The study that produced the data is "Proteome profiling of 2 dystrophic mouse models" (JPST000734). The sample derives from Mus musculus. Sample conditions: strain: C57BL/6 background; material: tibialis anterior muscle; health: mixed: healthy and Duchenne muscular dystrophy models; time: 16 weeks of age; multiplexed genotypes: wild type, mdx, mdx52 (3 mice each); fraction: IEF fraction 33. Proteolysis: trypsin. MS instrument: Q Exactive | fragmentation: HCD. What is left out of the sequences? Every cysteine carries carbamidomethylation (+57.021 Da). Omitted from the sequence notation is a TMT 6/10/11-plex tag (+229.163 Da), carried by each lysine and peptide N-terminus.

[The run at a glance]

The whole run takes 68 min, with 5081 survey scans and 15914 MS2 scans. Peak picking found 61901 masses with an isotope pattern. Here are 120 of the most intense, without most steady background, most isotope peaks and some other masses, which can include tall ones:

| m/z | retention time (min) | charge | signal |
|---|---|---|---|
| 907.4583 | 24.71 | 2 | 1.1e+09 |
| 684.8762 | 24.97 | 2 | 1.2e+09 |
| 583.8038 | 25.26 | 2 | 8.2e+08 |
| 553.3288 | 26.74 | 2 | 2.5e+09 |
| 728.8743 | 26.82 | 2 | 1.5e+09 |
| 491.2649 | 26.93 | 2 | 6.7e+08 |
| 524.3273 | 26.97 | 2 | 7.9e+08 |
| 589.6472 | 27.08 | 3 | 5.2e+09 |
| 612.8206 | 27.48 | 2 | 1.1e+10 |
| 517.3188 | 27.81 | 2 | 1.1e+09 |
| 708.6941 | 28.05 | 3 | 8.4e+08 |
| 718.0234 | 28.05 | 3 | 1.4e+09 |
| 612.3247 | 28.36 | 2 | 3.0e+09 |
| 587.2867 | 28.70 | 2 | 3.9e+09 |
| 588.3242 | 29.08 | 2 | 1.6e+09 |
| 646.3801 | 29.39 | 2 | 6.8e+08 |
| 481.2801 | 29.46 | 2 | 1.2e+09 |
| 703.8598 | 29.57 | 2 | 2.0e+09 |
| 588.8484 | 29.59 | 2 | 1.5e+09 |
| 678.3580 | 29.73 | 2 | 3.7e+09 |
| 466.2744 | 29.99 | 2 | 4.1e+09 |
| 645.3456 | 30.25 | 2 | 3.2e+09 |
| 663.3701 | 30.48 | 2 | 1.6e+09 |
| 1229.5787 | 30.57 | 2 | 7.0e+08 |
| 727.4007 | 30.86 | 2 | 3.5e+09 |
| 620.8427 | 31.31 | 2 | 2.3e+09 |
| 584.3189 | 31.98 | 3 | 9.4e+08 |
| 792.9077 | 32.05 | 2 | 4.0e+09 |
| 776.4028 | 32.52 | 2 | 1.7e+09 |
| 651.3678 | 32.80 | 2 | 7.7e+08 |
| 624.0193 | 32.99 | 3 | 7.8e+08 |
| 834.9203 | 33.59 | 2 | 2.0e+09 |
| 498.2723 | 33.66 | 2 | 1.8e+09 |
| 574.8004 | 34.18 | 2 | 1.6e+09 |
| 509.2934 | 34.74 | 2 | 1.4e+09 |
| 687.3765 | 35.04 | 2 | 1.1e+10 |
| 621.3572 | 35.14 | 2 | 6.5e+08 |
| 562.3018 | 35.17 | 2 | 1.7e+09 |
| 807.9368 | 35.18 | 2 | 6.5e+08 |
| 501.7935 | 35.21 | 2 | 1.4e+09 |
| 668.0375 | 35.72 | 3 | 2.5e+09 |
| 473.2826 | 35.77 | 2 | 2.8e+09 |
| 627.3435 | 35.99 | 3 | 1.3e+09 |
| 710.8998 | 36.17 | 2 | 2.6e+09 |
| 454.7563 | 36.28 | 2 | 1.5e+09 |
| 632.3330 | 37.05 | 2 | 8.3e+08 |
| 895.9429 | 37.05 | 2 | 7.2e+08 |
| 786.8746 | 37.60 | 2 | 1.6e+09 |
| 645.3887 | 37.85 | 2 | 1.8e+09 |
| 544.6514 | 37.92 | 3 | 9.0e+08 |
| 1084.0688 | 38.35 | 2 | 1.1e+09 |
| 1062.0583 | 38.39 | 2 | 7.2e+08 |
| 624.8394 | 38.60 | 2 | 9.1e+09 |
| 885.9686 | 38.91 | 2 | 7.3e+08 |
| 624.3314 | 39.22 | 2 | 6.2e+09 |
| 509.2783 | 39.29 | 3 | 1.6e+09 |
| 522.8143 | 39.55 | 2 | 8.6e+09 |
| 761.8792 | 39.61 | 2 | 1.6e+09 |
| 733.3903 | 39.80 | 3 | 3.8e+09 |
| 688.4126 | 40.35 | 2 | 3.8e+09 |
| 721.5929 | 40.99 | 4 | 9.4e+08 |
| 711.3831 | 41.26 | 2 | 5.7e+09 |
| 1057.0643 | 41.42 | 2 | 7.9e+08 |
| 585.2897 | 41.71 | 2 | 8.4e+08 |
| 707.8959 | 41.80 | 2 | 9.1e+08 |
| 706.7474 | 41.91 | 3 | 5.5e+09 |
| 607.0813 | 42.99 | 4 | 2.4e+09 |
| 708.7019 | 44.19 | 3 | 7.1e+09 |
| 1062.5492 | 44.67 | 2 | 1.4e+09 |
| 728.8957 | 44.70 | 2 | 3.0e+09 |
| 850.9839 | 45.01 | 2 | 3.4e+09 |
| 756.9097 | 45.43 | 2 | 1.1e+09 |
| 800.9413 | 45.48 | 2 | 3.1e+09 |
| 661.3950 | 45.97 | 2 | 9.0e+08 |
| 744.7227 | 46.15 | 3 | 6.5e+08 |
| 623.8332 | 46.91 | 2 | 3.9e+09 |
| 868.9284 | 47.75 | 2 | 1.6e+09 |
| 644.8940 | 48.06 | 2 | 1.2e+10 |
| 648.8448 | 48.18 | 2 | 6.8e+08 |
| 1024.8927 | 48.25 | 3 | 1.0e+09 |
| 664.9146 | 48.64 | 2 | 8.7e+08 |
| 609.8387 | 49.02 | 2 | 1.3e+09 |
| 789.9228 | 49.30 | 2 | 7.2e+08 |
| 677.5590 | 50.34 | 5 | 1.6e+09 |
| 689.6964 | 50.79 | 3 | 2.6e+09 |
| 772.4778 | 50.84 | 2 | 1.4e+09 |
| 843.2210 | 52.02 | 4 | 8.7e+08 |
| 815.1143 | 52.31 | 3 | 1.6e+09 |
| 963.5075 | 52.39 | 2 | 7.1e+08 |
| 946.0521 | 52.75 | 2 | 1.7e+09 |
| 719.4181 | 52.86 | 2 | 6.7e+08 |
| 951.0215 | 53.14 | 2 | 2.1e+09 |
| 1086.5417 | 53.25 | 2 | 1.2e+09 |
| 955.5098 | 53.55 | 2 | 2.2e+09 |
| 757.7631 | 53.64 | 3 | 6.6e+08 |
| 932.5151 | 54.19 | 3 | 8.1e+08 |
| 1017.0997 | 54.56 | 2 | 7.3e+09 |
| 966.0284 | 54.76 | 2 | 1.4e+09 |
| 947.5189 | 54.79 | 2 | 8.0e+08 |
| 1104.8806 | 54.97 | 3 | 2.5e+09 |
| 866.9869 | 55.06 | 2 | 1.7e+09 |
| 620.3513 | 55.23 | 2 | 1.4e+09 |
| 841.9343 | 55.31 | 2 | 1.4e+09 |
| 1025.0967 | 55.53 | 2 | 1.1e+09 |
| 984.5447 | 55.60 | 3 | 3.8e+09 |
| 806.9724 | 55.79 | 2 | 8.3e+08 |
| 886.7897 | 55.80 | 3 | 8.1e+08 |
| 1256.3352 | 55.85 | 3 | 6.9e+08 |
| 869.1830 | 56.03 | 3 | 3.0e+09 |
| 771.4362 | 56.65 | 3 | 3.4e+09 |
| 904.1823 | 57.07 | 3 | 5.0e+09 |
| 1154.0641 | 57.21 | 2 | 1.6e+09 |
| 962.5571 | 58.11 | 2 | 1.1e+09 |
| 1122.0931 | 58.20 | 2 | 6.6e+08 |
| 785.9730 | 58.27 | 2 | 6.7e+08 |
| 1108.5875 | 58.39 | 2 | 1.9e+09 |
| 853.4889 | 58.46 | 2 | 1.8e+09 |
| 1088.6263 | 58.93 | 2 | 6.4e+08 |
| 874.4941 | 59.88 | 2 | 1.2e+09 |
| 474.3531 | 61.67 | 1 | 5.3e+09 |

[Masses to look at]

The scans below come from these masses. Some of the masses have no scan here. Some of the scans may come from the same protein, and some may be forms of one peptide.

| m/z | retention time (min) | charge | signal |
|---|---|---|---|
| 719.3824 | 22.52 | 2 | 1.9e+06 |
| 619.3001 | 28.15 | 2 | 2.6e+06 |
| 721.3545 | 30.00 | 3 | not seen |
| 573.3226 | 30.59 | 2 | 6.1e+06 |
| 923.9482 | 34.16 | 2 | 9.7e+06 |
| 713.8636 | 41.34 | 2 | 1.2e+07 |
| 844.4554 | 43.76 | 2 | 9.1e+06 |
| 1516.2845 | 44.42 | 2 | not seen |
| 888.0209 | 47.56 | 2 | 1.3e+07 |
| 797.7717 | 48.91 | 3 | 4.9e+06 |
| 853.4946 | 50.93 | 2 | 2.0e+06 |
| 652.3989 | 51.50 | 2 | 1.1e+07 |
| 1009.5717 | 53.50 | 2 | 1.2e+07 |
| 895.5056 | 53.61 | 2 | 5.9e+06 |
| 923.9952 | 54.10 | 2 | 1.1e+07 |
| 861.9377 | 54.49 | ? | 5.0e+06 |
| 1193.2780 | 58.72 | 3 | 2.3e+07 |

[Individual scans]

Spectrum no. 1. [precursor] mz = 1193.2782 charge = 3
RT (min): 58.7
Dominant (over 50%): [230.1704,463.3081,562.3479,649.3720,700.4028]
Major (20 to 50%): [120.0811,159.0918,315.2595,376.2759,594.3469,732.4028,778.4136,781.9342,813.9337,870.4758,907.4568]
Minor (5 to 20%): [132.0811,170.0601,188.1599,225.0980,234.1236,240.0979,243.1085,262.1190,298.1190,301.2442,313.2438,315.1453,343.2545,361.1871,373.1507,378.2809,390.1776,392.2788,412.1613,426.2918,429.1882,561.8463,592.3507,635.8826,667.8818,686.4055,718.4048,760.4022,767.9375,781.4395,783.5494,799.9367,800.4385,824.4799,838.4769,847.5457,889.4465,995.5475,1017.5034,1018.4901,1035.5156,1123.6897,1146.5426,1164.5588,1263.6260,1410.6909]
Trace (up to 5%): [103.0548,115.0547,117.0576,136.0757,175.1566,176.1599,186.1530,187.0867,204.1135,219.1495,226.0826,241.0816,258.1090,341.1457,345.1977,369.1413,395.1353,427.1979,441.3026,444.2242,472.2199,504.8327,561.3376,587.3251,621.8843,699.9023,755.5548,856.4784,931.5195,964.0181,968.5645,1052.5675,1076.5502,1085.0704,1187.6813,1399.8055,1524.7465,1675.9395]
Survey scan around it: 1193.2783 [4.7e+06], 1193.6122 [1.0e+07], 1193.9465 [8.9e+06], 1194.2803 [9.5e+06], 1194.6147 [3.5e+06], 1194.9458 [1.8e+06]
Interpreted peaks: 230.1704 [cleaved tag] | 463.3081 [y2] | 649.3720 [y4] | 594.3469 [b6 2+] | 813.9337 [b9 2+] | 732.4028 [b8 2+] | 376.2759 [y1] | 315.2595 [a1] | 870.4758 [b10 2+] | 778.4136 [y5] | 159.0918 [imm. W] | 907.4568 [y6] | 120.0811 [imm. F] | 343.2545 [b1] | 1164.5588 [y8] | 783.5494 [b3-CH4SO] | 315.1453 [int(WQ)] | 1035.5156 [y7] | 1263.6260 [y9] | 1018.4901 [y7-NH3] | 592.3507 [y3] | 889.4465 [y6-H2O] | 760.4022 [y5-H2O] | 1123.6897 [b6-CH4SO] | 1146.5426 [y8-H2O] | 390.1776 [int(QNF)] | 234.1236 [int(NF-CO)] | 240.0979 [int(EQ-H2O)] | 847.5457 [b3] | 429.1882 [int(WQN)] | 667.8818 [b7 2+] | 1017.5034 [y7-H2O] | 243.1085 [int(QN)] | 361.1871 [int(NFV)] | 426.2918 [b2-CH4SO] | 262.1190 [int(NF)] | 1410.6909 [y10] | 136.0757 [imm. Y] | 341.1457 [int(PQD)] | 1524.7465 [y11] | 1187.6813 [b6] | 258.1090 [int(EQ)] | 1399.8055 [b8-CH4SO] | 1675.9395 [b10-CH4SO]
Proposed peptide: IM[Oxidation]KPQDFEYIWQNFVEQEEGESK
Confidence in the match: near certain
Alternatives: -

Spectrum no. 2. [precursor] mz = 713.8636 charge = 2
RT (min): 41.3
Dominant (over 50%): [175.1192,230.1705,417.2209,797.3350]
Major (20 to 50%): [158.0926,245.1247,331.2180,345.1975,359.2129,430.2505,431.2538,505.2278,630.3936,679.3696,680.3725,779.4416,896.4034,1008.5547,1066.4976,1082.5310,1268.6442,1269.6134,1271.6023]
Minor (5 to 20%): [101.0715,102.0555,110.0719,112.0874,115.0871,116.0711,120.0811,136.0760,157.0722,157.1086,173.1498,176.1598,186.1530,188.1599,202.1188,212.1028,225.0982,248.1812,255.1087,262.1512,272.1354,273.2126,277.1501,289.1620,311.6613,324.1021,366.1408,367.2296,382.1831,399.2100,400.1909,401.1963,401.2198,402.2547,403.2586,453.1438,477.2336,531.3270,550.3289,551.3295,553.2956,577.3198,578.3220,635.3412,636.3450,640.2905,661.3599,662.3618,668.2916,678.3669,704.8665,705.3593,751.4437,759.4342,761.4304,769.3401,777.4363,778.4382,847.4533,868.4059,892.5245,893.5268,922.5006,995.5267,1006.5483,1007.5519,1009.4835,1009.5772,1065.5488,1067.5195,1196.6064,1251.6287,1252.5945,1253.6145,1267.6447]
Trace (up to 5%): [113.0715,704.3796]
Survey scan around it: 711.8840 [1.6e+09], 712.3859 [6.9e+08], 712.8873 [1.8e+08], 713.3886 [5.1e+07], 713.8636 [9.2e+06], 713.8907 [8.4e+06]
Interpreted peaks: 175.1192 [y1] | 230.1705 [cleaved tag] | 797.3350 [b4] | 896.4034 [b5] | 345.1975 [b1] | 158.0926 [y1-NH3] | 1082.5310 [y9] | 630.3936 [y6] | 505.2278 [b2] | 245.1247 [y2-NH3] | 668.2916 [b3] | 112.0874 [imm. R-NH3] | 477.2336 [a2] | 769.3401 [a4] | 453.1438 [int(CYE)] | 531.3270 [y5] | 868.4059 [a5] | 1009.4835 [b6] | 640.2905 [a3] | 759.4342 [y7] | 262.1512 [y2] | 136.0760 [imm. Y] | 922.5006 [y8] | 157.1086 [y1-H2O] | 102.0555 [imm. E]
Proposed peptide: DCYEVLGVSR
Confidence in the match: near certain
Alternatives: -

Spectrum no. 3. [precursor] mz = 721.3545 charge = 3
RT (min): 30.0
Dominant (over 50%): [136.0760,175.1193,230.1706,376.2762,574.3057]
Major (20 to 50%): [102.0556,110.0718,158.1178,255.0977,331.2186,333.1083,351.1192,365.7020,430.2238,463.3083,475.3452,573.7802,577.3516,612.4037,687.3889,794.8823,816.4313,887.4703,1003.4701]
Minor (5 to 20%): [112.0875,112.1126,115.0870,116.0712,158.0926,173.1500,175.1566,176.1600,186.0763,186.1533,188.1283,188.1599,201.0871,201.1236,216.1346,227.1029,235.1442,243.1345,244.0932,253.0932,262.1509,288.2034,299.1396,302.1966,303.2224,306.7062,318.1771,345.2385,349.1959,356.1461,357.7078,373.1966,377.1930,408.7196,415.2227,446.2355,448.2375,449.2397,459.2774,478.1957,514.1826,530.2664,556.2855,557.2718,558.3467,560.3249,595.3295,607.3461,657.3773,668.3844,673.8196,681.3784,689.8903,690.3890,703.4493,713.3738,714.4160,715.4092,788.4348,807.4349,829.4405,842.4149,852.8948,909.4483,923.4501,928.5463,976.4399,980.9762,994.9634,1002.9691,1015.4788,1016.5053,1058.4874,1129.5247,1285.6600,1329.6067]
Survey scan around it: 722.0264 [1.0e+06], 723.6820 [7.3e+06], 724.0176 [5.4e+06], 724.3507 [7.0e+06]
Interpreted peaks: 574.3057 [b3] | 230.1706 [cleaved tag] | 175.1193 [y1] | 816.4313 [b5] | 573.7802 [y9 2+] | 102.0556 [imm. E] | 687.3889 [b4] | 794.8823 [b12 2+] | 430.2238 [y6 2+] | 331.2186 [b1] | 887.4703 [b6] | 365.7020 [y5 2+] | 673.8196 [y11 2+] | 1016.5053 [b7] | 1058.4874 [y8-NH3] | 158.0926 [y1-NH3] | 842.4149 [y6-NH3] | 446.2355 [y3] | 112.0875 [imm. R-NH3] | 303.2224 [a1] | 1129.5247 [y9-NH3] | 459.2774 [b2] | 713.3738 [y5-NH3] | 318.1771 [y2] | 556.2855 [y4-H2O] | 1329.6067 [y11-NH3] | 788.4348 [a5]
Proposed peptide: TQDIEAEASEERQQE[Methyl]R
Confidence in the match: likely
Alternatives: TQDIEAEASEER[Methyl]QQER - long shot
The peaks do not settle the modification site.

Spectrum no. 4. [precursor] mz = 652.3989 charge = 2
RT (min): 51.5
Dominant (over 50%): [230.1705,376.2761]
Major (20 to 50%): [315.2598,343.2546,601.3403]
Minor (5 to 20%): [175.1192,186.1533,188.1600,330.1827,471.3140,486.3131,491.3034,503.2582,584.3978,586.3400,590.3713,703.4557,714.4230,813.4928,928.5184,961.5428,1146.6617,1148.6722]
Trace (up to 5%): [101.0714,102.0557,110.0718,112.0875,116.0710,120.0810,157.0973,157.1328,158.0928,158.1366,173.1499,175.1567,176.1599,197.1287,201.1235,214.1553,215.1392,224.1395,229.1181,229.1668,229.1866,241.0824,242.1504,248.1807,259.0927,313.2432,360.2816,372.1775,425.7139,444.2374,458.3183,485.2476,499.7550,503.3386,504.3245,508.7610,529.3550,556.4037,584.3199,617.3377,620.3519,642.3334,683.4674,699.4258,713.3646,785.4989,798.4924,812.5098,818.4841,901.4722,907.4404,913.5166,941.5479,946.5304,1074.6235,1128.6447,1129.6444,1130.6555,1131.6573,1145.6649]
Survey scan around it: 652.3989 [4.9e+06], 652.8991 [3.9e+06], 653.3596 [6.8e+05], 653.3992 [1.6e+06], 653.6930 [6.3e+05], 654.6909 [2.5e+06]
Interpreted peaks: 230.1705 [cleaved tag] | 376.2761 [y1] | 601.3403 [b3] | 343.2546 [b1] | 315.2598 [a1] | 928.5184 [b6] | 703.4557 [y4] | 491.3034 [y2] | 714.4230 [b4] | 813.4928 [b5] | 961.5428 [y6] | 590.3713 [y3] | 102.0557 [imm. E] | 259.0927 [int(EE)] | 241.0824 [int(EE-H2O)] | 372.1775 [int(EEL)] | 785.4989 [a5]
Proposed peptide: LEELVDK
Confidence in the match: very likely
Alternatives: -

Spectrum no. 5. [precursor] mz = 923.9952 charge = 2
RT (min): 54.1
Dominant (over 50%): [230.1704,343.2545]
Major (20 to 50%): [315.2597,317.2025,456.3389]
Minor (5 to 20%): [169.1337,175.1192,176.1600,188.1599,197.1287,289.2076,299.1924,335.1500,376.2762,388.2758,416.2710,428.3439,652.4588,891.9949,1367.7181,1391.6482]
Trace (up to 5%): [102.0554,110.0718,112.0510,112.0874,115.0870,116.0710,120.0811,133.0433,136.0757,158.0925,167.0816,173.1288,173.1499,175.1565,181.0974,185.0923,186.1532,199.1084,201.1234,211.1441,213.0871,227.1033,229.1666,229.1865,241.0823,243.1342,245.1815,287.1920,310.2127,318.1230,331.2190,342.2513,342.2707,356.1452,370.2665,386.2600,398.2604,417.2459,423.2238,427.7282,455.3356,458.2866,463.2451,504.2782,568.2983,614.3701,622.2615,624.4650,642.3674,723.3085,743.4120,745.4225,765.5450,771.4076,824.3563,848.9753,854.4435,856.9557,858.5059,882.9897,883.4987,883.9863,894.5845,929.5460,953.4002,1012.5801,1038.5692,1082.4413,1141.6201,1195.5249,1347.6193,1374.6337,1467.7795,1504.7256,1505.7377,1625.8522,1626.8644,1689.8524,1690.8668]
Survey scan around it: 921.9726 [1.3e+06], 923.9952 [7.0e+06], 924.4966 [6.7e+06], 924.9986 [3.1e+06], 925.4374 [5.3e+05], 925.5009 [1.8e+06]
Interpreted peaks: 230.1704 [cleaved tag] | 343.2545 [b1] | 315.2597 [a1] | 456.3389 [b2] | 1391.6482 [y12] | 175.1192 [y1] | 428.3439 [a2] | 335.1500 [y2] | 652.4588 [b4] | 824.3563 [y7] | 158.0925 [y1-NH3] | 318.1230 [y2-NH3] | 953.4002 [y8] | 1195.5249 [y10] | 765.5450 [b5] | 1505.7377 [y13 iso1] | 1504.7256 [y13] | 1082.4413 [y9] | 112.0874 [imm. R-NH3] | 310.2127 [int(IPV)] | 622.2615 [y5] | 894.5845 [b6] | 102.0554 [imm. E] | 133.0433 [imm. C(cam)] | 568.2983 [int(PVIEE)] | 624.4650 [a4] | 723.3085 [y6]
Proposed peptide: LIPVIEETTSAECR
Confidence in the match: near certain
Alternatives: -

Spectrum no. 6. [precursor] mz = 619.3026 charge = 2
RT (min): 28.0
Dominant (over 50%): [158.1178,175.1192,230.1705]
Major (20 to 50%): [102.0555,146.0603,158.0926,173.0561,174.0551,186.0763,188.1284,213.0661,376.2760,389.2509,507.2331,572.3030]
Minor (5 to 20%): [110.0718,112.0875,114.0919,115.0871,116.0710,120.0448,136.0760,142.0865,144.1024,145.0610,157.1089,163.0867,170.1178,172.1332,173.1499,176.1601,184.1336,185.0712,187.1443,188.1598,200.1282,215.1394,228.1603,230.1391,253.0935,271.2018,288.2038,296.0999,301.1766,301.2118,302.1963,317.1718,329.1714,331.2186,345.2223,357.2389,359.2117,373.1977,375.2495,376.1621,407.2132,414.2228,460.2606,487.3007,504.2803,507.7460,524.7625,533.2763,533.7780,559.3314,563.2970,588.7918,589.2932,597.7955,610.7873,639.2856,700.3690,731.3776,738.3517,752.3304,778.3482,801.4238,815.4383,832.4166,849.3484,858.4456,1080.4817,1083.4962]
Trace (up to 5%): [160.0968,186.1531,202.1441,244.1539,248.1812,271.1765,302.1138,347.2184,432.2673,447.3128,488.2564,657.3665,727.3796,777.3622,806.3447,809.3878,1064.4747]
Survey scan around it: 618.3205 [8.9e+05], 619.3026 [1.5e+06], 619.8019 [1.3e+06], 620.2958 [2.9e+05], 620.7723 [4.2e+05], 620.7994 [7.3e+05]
Interpreted peaks: 175.1192 [y1] | 230.1705 [cleaved tag] | 102.0555 [imm. E] | 507.2331 [y3] | 158.0926 [y1-NH3] | 112.0875 [imm. R-NH3] | 731.3776 [b5] | 460.2606 [b2] | 610.7873 [precursor-NH3 2+] | 331.2186 [b1] | 376.1621 [y2-NH3] | 157.1089 [y1-H2O] | 559.3314 [b3] | 778.3482 [y6] | 432.2673 [a2]
Proposed peptide: TEVGDNW[Dioxidation]R
Confidence in the match: very likely
Alternatives: -

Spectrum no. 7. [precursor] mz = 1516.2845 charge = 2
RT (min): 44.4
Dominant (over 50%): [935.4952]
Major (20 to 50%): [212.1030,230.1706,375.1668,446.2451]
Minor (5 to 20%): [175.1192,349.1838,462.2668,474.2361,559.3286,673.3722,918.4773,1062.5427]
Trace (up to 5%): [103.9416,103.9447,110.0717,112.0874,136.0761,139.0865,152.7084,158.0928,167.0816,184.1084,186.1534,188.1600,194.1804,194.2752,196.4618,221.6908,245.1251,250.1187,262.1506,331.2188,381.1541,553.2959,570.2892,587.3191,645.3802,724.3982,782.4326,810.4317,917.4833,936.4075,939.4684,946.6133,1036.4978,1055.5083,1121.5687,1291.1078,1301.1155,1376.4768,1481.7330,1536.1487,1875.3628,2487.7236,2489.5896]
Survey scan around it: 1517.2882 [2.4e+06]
Interpreted peaks: 935.4952 [y8] | 446.2451 [b2] | 375.1668 [int(PNY)] | 230.1706 [cleaved tag] | 212.1030 [int(PN)] | 175.1192 [y1] | 673.3722 [b4] | 474.2361 [int(PNYV)] | 559.3286 [b3] | 462.2668 [y4] | 349.1838 [y3] | 110.0717 [imm. H] | 917.4833 [y8-H2O] | 158.0928 [y1-NH3] | 587.3191 [int(PNYVL)] | 939.4684 [b6] | 810.4317 [b5] | 724.3982 [y6] | 331.2188 [b1] | 645.3802 [a4] | 136.0761 [imm. Y] | 184.1084 [int(PN-CO)] | 112.0874 [imm. R-NH3] | 782.4326 [a5] | 1036.4978 [b7-NH3] | 262.1506 [y2] | 245.1251 [y2-NH3] | 381.1541 [int(NHE)]
Proposed peptide: TDLNHENLKGGDDLDPNYVLSSR with an M+1 precursor
Confidence in the match: near certain
Alternatives: -

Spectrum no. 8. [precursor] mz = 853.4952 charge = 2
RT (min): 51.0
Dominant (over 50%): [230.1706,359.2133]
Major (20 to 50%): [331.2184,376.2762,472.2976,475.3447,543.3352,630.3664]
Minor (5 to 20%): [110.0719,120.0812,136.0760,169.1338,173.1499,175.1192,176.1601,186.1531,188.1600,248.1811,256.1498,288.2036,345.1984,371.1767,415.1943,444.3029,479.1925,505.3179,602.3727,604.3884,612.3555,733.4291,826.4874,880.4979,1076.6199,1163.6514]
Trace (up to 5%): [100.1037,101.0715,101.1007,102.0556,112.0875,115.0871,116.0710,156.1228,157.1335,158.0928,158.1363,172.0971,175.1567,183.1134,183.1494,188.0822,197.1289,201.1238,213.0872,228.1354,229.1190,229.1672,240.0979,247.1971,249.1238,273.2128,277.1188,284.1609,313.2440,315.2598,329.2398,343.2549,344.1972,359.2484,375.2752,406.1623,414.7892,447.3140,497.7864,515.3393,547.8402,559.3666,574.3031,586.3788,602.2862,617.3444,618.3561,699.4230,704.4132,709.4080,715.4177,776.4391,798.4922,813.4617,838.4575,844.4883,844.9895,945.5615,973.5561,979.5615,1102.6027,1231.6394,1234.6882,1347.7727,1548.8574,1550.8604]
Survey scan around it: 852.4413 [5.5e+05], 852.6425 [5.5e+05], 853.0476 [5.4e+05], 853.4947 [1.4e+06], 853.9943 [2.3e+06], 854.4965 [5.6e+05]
Interpreted peaks: 230.1706 [cleaved tag] | 359.2133 [b1] | 376.2762 [y1] | 472.2976 [b2] | 543.3352 [b3] | 630.3664 [b4] | 475.3447 [y2] | 331.2184 [a1] | 604.3884 [y3] | 880.4979 [y5] | 1076.6199 [y7] | 444.3029 [a2] | 120.0812 [imm. F] | 602.3727 [a4] | 612.3555 [b4-H2O] | 826.4874 [b6] | 1163.6514 [y8] | 733.4291 [y4] | 169.1338 [int(PV-CO)] | 515.3393 [a3] | 586.3788 [y3-H2O] | 277.1188 [int(FE)] | 197.1289 [int(PV)] | 1231.6394 [b9] | 1234.6882 [y9] | 602.2862 [int(PVFEE)] | 102.0556 [imm. E] | 1347.7727 [y10] | 973.5561 [b7] | 1102.6027 [b8] | 406.1623 [int(FEE)] | 201.1238 [int(EV-CO)] | 709.4080 [b5-H2O] | 844.9895 [precursor-H2O 2+ iso1] | 945.5615 [a7] | 249.1238 [int(FE-CO)] | 344.1972 [int(PVF)] | 229.1190 [int(EV)] | 798.4922 [a6] | 844.4883 [precursor-H2O 2+] | 979.5615 [y6] | 284.1609 [int(SPV)] | 715.4177 [y4-H2O] | 359.2484 [y1-NH3]
Proposed peptide: ELASPVFEEVK
Confidence in the match: near certain
Alternatives: -

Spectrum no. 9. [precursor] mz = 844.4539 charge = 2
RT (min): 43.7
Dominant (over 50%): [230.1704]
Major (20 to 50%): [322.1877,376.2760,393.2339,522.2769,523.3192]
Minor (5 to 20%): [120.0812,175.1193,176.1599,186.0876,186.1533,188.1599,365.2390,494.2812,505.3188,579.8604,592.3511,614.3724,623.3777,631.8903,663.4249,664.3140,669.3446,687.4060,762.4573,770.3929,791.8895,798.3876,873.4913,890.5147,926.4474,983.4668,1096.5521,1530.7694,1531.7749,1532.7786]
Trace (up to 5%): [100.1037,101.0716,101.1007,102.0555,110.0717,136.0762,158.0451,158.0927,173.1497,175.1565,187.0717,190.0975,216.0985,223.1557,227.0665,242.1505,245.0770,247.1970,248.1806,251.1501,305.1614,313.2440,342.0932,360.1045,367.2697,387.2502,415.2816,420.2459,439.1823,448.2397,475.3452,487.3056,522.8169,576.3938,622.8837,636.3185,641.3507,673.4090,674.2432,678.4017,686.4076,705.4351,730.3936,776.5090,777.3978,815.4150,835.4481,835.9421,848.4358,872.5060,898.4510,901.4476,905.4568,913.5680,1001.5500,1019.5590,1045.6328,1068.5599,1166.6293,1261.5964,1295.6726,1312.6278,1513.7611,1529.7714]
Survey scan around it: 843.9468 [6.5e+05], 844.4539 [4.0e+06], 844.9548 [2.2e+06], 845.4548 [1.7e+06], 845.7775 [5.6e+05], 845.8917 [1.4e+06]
Interpreted peaks: 230.1704 [cleaved tag] | 376.2760 [y1] | 522.2769 [b2] | 393.2339 [b1] | 592.3511 [y3] | 365.2390 [a1] | 798.3876 [b4] | 762.4573 [y5] | 669.3446 [b3] | 494.2812 [a2] | 505.3188 [y2] | 983.4668 [b6] | 926.4474 [b5] | 890.5147 [y6] | 120.0812 [imm. F] | 770.3929 [a4] | 873.4913 [y6-NH3] | 1096.5521 [b7] | 641.3507 [a3] | 705.4351 [y4] | 1166.6293 [y8] | 1019.5590 [y7] | 835.9421 [precursor-NH3 2+] | 1295.6726 [y9] | 898.4510 [a5] | 1068.5599 [a7] | 102.0555 [imm. E] | 101.0716 [imm. Q] | 136.0762 [imm. Y] | 872.5060 [y6-H2O] | 835.4481 [precursor-H2O 2+] | 1312.6278 [b9] | 487.3056 [y2-H2O] | 1001.5500 [y7-H2O]
Proposed peptide: YEFEQGLSEK
Confidence in the match: near certain
Alternatives: -

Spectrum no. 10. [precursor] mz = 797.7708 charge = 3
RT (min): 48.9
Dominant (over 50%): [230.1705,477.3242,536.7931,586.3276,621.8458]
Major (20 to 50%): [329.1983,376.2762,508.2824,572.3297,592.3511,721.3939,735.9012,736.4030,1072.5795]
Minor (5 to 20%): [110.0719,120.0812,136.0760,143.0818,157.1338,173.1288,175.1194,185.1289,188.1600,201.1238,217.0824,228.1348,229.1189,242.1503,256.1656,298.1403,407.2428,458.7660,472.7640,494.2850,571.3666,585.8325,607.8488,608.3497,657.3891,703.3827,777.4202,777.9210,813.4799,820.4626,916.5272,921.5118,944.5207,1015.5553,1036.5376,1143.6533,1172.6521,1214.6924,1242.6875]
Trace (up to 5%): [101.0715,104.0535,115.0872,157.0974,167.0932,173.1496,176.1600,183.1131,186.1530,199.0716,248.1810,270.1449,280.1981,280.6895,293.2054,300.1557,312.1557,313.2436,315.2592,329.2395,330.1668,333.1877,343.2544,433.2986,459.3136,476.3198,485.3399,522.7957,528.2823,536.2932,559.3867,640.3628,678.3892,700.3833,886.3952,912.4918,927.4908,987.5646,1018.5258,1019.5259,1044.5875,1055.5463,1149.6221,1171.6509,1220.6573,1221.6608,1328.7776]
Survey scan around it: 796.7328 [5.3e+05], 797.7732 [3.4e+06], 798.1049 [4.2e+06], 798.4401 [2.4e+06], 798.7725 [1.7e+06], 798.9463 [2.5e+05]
Interpreted peaks: 536.7931 [b9 2+] | 477.3242 [y2] | 230.1705 [cleaved tag] | 586.3276 [b10 2+] | 621.8458 [b11 2+] | 376.2762 [y1] | 721.3939 [y4] | 592.3511 [y3] | 1072.5795 [b9] | 329.1983 [b4 2+] | 736.4030 [b13 2+ iso1] | 508.2824 [b8 2+] | 735.9012 [b13 2+] | 472.7640 [b7 2+] | 1036.5376 [y7] | 921.5118 [y6] | 157.1338 [int(AI-CO)] | 820.4626 [y5] | 657.3891 [b4] | 703.3827 [y4-H2O] | 1242.6875 [b11] | 173.1288 [int(TV-CO)] | 1143.6533 [a10] | 777.9210 [b14-H2O 2+ iso1] | 407.2428 [b6 2+] | 944.5207 [b7] | 229.1189 [int(ID)] | 228.1348 [int(AGV)] | 217.0824 [int(DT)] | 813.4799 [b6] | 777.4202 [b14-H2O 2+] | 1214.6924 [a11] | 185.1289 [int(AI)] | 201.1238 [int(TV)] | 1015.5553 [b8] | 1172.6521 [b10 iso1] | 916.5272 [a7] | 1171.6509 [b10] | 104.0535 [imm. M] | 678.3892 [b12 2+] | 640.3628 [b4-NH3] | 329.2395 [b1] | 157.0974 [int(VG)] | 1055.5463 [b9-NH3] | 987.5646 [a8] | 183.1131 [int(TV-H2O)] | 1149.6221 [y8] | 312.1557 [int(IDT-H2O)] | 300.1557 [int(AID)] | 528.2823 [b9-NH3 2+] | 1019.5259 [y7-H2O iso1] | 1018.5258 [y7-H2O] | 199.0716 [int(DT-H2O)] | 927.4908 [b7-NH3] | 485.3399 [b2] | 1044.5875 [a9] | 1221.6608 [y9 iso1] | 330.1668 [int(IDT)] | 1220.6573 [y9] | 459.3136 [y2-H2O]
Proposed peptide: VRGDVGMAGVAIDTVEDTK
Confidence in the match: near certain
Alternatives: -

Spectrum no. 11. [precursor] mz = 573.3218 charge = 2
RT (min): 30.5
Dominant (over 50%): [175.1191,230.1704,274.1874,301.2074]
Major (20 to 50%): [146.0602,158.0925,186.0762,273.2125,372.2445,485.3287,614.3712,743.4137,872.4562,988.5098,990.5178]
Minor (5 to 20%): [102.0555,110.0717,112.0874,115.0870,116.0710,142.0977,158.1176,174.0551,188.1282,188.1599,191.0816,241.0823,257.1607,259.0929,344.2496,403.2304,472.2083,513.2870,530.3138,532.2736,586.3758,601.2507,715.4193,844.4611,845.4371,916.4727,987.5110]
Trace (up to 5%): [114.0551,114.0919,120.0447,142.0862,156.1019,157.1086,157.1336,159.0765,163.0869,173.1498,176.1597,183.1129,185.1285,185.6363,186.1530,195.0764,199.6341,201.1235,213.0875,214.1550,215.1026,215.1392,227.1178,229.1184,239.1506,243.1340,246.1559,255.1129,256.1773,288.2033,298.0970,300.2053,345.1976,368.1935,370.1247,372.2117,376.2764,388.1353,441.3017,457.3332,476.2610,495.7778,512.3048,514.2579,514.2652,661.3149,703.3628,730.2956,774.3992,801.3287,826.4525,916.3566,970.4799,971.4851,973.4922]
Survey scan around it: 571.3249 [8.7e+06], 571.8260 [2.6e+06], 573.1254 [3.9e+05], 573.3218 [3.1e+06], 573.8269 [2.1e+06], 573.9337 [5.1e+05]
Interpreted peaks: 274.1874 [y2] | 175.1191 [y1] | 230.1704 [cleaved tag] | 301.2074 [b1] | 614.3712 [b4] | 872.4562 [b6] | 743.4137 [b5] | 372.2445 [b2] | 485.3287 [b3] | 273.2125 [a1] | 158.0925 [y1-NH3] | 102.0555 [imm. E] | 403.2304 [y3] | 532.2736 [y4] | 845.4371 [y7] | 257.1607 [y2-NH3] | 844.4611 [a6] | 715.4193 [a5] | 112.0874 [imm. R-NH3] | 241.0823 [int(EE-H2O)] | 344.2496 [a2] | 259.0929 [int(EE)] | 586.3758 [a4] | 457.3332 [a3] | 157.1086 [y1-H2O] | 661.3149 [y5] | 243.1340 [int(LE)] | 370.1247 [int(EEE-H2O)] | 774.3992 [y6] | 215.1392 [int(LE-CO)] | 185.1285 [int(AL)] | 201.1235 [int(EV-CO)] | 157.1336 [int(AL-CO)] | 256.1773 [y2-H2O] | 388.1353 [int(EEE)] | 514.2652 [y4-H2O] | 229.1184 [int(EV)]
Proposed peptide: AALEEEVR
Confidence in the match: near certain
Alternatives: -

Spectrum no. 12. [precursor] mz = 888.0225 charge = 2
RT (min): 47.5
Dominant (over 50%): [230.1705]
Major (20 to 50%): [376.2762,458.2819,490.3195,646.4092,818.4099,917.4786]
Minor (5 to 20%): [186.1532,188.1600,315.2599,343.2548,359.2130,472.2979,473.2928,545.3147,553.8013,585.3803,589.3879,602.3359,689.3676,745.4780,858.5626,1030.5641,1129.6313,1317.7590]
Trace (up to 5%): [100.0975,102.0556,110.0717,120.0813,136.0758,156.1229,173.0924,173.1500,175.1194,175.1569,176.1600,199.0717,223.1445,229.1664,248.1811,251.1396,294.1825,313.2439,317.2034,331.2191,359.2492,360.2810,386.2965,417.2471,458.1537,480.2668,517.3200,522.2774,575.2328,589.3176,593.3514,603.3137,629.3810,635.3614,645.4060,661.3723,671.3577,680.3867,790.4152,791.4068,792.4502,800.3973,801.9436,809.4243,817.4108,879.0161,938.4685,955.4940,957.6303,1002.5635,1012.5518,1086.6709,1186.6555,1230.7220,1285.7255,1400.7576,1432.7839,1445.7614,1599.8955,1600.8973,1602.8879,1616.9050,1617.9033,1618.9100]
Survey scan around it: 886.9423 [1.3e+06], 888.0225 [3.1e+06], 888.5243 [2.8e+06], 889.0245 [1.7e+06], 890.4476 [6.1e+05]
Interpreted peaks: 230.1705 [cleaved tag] | 458.2819 [b2] | 646.4092 [y4] | 818.4099 [b6] | 917.4786 [b7] | 490.3195 [y2] | 376.2762 [y1] | 343.2548 [b1] | 745.4780 [y5] | 1030.5641 [b8] | 315.2599 [a1] | 858.5626 [y6] | 1129.6313 [b9] | 689.3676 [b5] | 602.3359 [b4] | 545.3147 [b3] | 589.3879 [y3] | 1317.7590 [y11] | 473.2928 [y2-NH3] | 1186.6555 [b10] | 790.4152 [a6] | 957.6303 [y7] | 879.0161 [precursor-H2O 2+] | 661.3723 [a5] | 800.3973 [b6-H2O] | 1432.7839 [y12] | 1285.7255 [b11] | 629.3810 [y4-NH3] | 517.3200 [a3] | 1086.6709 [y8] | 1002.5635 [a8] | 1230.7220 [y10] | 671.3577 [b5-H2O] | 102.0556 [imm. E] | 1012.5518 [b8-H2O] | 359.2492 [y1-NH3]
Proposed peptide: IDSGSEVIVGVNK
Confidence in the match: near certain
Alternatives: -

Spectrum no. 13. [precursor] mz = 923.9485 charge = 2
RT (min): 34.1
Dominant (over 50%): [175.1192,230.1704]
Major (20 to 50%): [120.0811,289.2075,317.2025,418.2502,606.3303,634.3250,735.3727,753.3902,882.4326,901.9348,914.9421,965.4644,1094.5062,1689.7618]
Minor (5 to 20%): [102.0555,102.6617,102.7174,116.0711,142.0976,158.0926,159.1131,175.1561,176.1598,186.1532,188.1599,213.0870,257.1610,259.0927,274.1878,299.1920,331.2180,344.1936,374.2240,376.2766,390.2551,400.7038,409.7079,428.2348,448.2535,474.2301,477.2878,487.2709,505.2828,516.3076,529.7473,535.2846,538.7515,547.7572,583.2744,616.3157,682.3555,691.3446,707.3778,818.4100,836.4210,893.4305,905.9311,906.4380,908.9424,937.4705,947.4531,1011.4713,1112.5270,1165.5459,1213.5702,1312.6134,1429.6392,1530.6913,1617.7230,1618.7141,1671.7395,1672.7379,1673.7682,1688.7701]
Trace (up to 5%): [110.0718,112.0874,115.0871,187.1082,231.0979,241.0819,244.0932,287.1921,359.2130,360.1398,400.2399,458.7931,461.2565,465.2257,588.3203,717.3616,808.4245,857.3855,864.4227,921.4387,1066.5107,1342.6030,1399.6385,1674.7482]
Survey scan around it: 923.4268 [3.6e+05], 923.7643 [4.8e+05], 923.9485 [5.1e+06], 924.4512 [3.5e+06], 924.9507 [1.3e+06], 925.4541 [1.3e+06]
Interpreted peaks: 230.1704 [cleaved tag] | 175.1192 [y1] | 634.3250 [b4] | 317.2025 [b1] | 753.3902 [y7] | 914.9421 [precursor-H2O 2+] | 120.0811 [imm. F] | 289.2075 [a1] | 735.3727 [b5] | 965.4644 [b7] | 418.2502 [b2] | 882.4326 [y8] | 1094.5062 [b8] | 606.3303 [a4] | 1165.5459 [b9] | 836.4210 [b6] | 505.2828 [b3] | 158.0926 [y1-NH3] | 1213.5702 [y11] | 547.7572 [y10-H2O 2+] | 390.2551 [a2] | 818.4100 [b6-H2O] | 535.2846 [y5] | 1429.6392 [y13] | 477.2878 [a3] | 257.1610 [y2-NH3] | 1112.5270 [y10] | 259.0927 [int(EE)] | 1530.6913 [y14] | 159.1131 [int(SV-CO)] | 1312.6134 [b10] | 274.1878 [y2] | 448.2535 [y4] | 682.3555 [y6] | 213.0870 [int(ET-H2O)] | 1011.4713 [y9] | 937.4705 [a7] | 487.2709 [b3-H2O] | 707.3778 [a5] | 102.0555 [imm. E] | 947.4531 [b7-H2O] | 616.3157 [b4-H2O] | 344.1936 [y3-NH3] | 400.2399 [b2-H2O] | 864.4227 [y8-H2O] | 241.0819 [int(EE-H2O)] | 808.4245 [a6] | 112.0874 [imm. R-NH3] | 1066.5107 [a8] | 187.1082 [int(SV)] | 1342.6030 [y12] | 717.3616 [b5-H2O] | 360.1398 [int(TEE)] | 1399.6385 [b11] | 231.0979 [int(ET)]
Proposed peptide: STSETTEEAFSSSVR
Confidence in the match: near certain
Alternatives: -

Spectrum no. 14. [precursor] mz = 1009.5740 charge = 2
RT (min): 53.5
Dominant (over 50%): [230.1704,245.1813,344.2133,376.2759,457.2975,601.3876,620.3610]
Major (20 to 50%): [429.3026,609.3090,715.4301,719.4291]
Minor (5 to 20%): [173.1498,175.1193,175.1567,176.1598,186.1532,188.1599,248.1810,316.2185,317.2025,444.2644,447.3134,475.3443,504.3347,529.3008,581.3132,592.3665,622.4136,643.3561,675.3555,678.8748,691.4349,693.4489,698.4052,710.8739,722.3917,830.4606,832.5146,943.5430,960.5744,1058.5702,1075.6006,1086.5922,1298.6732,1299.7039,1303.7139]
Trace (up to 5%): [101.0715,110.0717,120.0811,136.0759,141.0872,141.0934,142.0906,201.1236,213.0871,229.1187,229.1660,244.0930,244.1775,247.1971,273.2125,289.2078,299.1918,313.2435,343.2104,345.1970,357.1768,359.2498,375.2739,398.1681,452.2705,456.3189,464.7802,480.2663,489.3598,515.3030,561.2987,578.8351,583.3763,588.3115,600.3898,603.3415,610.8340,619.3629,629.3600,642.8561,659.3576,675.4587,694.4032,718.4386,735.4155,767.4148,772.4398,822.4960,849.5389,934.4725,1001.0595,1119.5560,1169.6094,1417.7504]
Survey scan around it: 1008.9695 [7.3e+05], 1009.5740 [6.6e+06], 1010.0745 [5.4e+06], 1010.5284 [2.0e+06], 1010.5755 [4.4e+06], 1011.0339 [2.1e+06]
Interpreted peaks: 230.1704 [cleaved tag] | 344.2133 [b1] | 601.3876 [y4] | 620.3610 [b3] | 457.2975 [b2] | 376.2759 [y1] | 719.4291 [b4] | 429.3026 [a2] | 715.4301 [y5] | 316.2185 [a1] | 832.5146 [b5] | 447.3134 [y2] | 592.3665 [a3] | 504.3347 [y3] | 1075.6006 [b7] | 691.4349 [a4] | 943.5430 [y7] | 698.4052 [y5-NH3] | 1058.5702 [y8] | 1299.7039 [y10] | 1303.7139 [b9] | 830.4606 [y6] | 960.5744 [b6] | 583.3763 [y4-H2O] | 136.0759 [imm. Y] | 244.0930 [int(QD)] | 1417.7504 [b10] | 1169.6094 [y9-NH3] | 357.1768 [int(LQD)] | 1001.0595 [precursor-NH3 2+] | 201.1236 [int(DL-CO)] | 359.2498 [y1-NH3] | 101.0715 [imm. Q] | 229.1187 [int(DL)]
Proposed peptide: NIYVLQDLDNPGAK
Confidence in the match: near certain
Alternatives: -

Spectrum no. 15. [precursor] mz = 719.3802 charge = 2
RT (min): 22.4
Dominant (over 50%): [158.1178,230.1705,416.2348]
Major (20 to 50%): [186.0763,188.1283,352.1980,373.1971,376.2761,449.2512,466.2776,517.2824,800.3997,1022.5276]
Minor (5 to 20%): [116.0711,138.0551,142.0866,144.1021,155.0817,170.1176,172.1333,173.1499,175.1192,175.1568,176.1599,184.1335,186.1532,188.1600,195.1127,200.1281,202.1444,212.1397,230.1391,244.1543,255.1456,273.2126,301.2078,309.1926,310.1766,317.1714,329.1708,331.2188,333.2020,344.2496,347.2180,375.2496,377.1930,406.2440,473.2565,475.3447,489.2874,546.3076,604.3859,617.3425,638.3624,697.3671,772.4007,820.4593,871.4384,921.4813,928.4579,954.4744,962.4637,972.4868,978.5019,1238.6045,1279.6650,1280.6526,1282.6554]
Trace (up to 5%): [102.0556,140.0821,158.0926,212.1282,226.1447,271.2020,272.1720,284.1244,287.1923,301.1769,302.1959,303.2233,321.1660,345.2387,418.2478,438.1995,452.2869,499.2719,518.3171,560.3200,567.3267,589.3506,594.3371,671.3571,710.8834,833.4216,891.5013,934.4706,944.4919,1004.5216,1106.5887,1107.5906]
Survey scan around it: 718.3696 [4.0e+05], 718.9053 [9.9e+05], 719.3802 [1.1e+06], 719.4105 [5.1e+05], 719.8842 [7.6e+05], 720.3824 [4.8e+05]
Interpreted peaks: 230.1705 [cleaved tag] | 416.2348 [b2] | 466.2776 [y4] | 1022.5276 [y10] | 449.2512 [y4-NH3] | 517.2824 [b3] | 352.1980 [y3-NH3] | 800.3997 [b6] | 175.1192 [y1] | 921.4813 [y9] | 301.2078 [b1] | 273.2126 [a1] | 638.3624 [y6] | 871.4384 [b7] | 972.4868 [b8] | 255.1456 [y2-NH3] | 489.2874 [a3] | 954.4744 [b8-H2O] | 772.4007 [a6] | 102.0556 [imm. E] | 671.3571 [b5] | 272.1720 [y2] | 567.3267 [y5] | 499.2719 [b3-H2O] | 284.1244 [int(PGE)] | 158.0926 [y1-NH3] | 944.4919 [a8] | 1004.5216 [y10-H2O]
Proposed peptide: ADTPGEATPPPR
Confidence in the match: near certain
Alternatives: -

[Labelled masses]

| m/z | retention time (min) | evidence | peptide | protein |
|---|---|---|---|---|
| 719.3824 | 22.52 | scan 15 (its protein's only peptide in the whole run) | ADTPGEATPPPR | Mesd (rests on one peptide) |
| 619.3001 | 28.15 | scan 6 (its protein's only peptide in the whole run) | TEVGDNW[Dioxidation]R | Hook3 (rests on one peptide) |
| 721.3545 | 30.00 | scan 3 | TQDIEAEASEERQQE[Methyl]R (site uncertain) | Srl |
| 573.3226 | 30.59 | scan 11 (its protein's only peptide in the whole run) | AALEEEVR | Sipa1 (rests on one peptide) |
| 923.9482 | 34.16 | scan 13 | STSETTEEAFSSSVR | Immt |
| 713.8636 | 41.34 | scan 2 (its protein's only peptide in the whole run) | DCYEVLGVSR | Dnajc25 (rests on one peptide) |
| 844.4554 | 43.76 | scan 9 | YEFEQGLSEK | Immt |
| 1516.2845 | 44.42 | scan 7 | TDLNHENLKGGDDLDPNYVLSSR with an M+1 precursor | Ckm |
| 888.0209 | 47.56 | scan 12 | IDSGSEVIVGVNK | Mmut |
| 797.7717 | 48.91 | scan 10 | VRGDVGMAGVAIDTVEDTK | Mmut |
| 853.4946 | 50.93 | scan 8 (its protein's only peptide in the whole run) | ELASPVFEEVK | Wars2 (rests on one peptide) |
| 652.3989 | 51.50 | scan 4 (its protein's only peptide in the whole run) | LEELVDK | Cfap57 (or a close relative) (rests on one peptide) |
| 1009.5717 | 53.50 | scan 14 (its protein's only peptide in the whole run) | NIYVLQDLDNPGAK | Xrcc6 (rests on one peptide) |
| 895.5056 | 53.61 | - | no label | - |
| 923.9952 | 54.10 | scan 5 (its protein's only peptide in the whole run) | LIPVIEETTSAECR | Rasa4 (rests on one peptide) |
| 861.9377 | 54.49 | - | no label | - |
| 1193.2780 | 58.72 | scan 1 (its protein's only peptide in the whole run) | IM[Oxidation]KPQDFEYIWQNFVEQEEGESK | Apobec2 (rests on one peptide) |

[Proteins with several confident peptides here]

- Scans 9 and 13: 2 peptides of MICOS complex subunit Mic60 (Immt, Q8CAQ8). These scans cover residues 180-194 and 506-515 of its 757 residues.
- Scans 10 and 12: 2 peptides of Methylmalonyl-CoA mutase, mitochondrial (Mmut, P16332). These scans cover residues 151-169 and 477-489 of its 748 residues.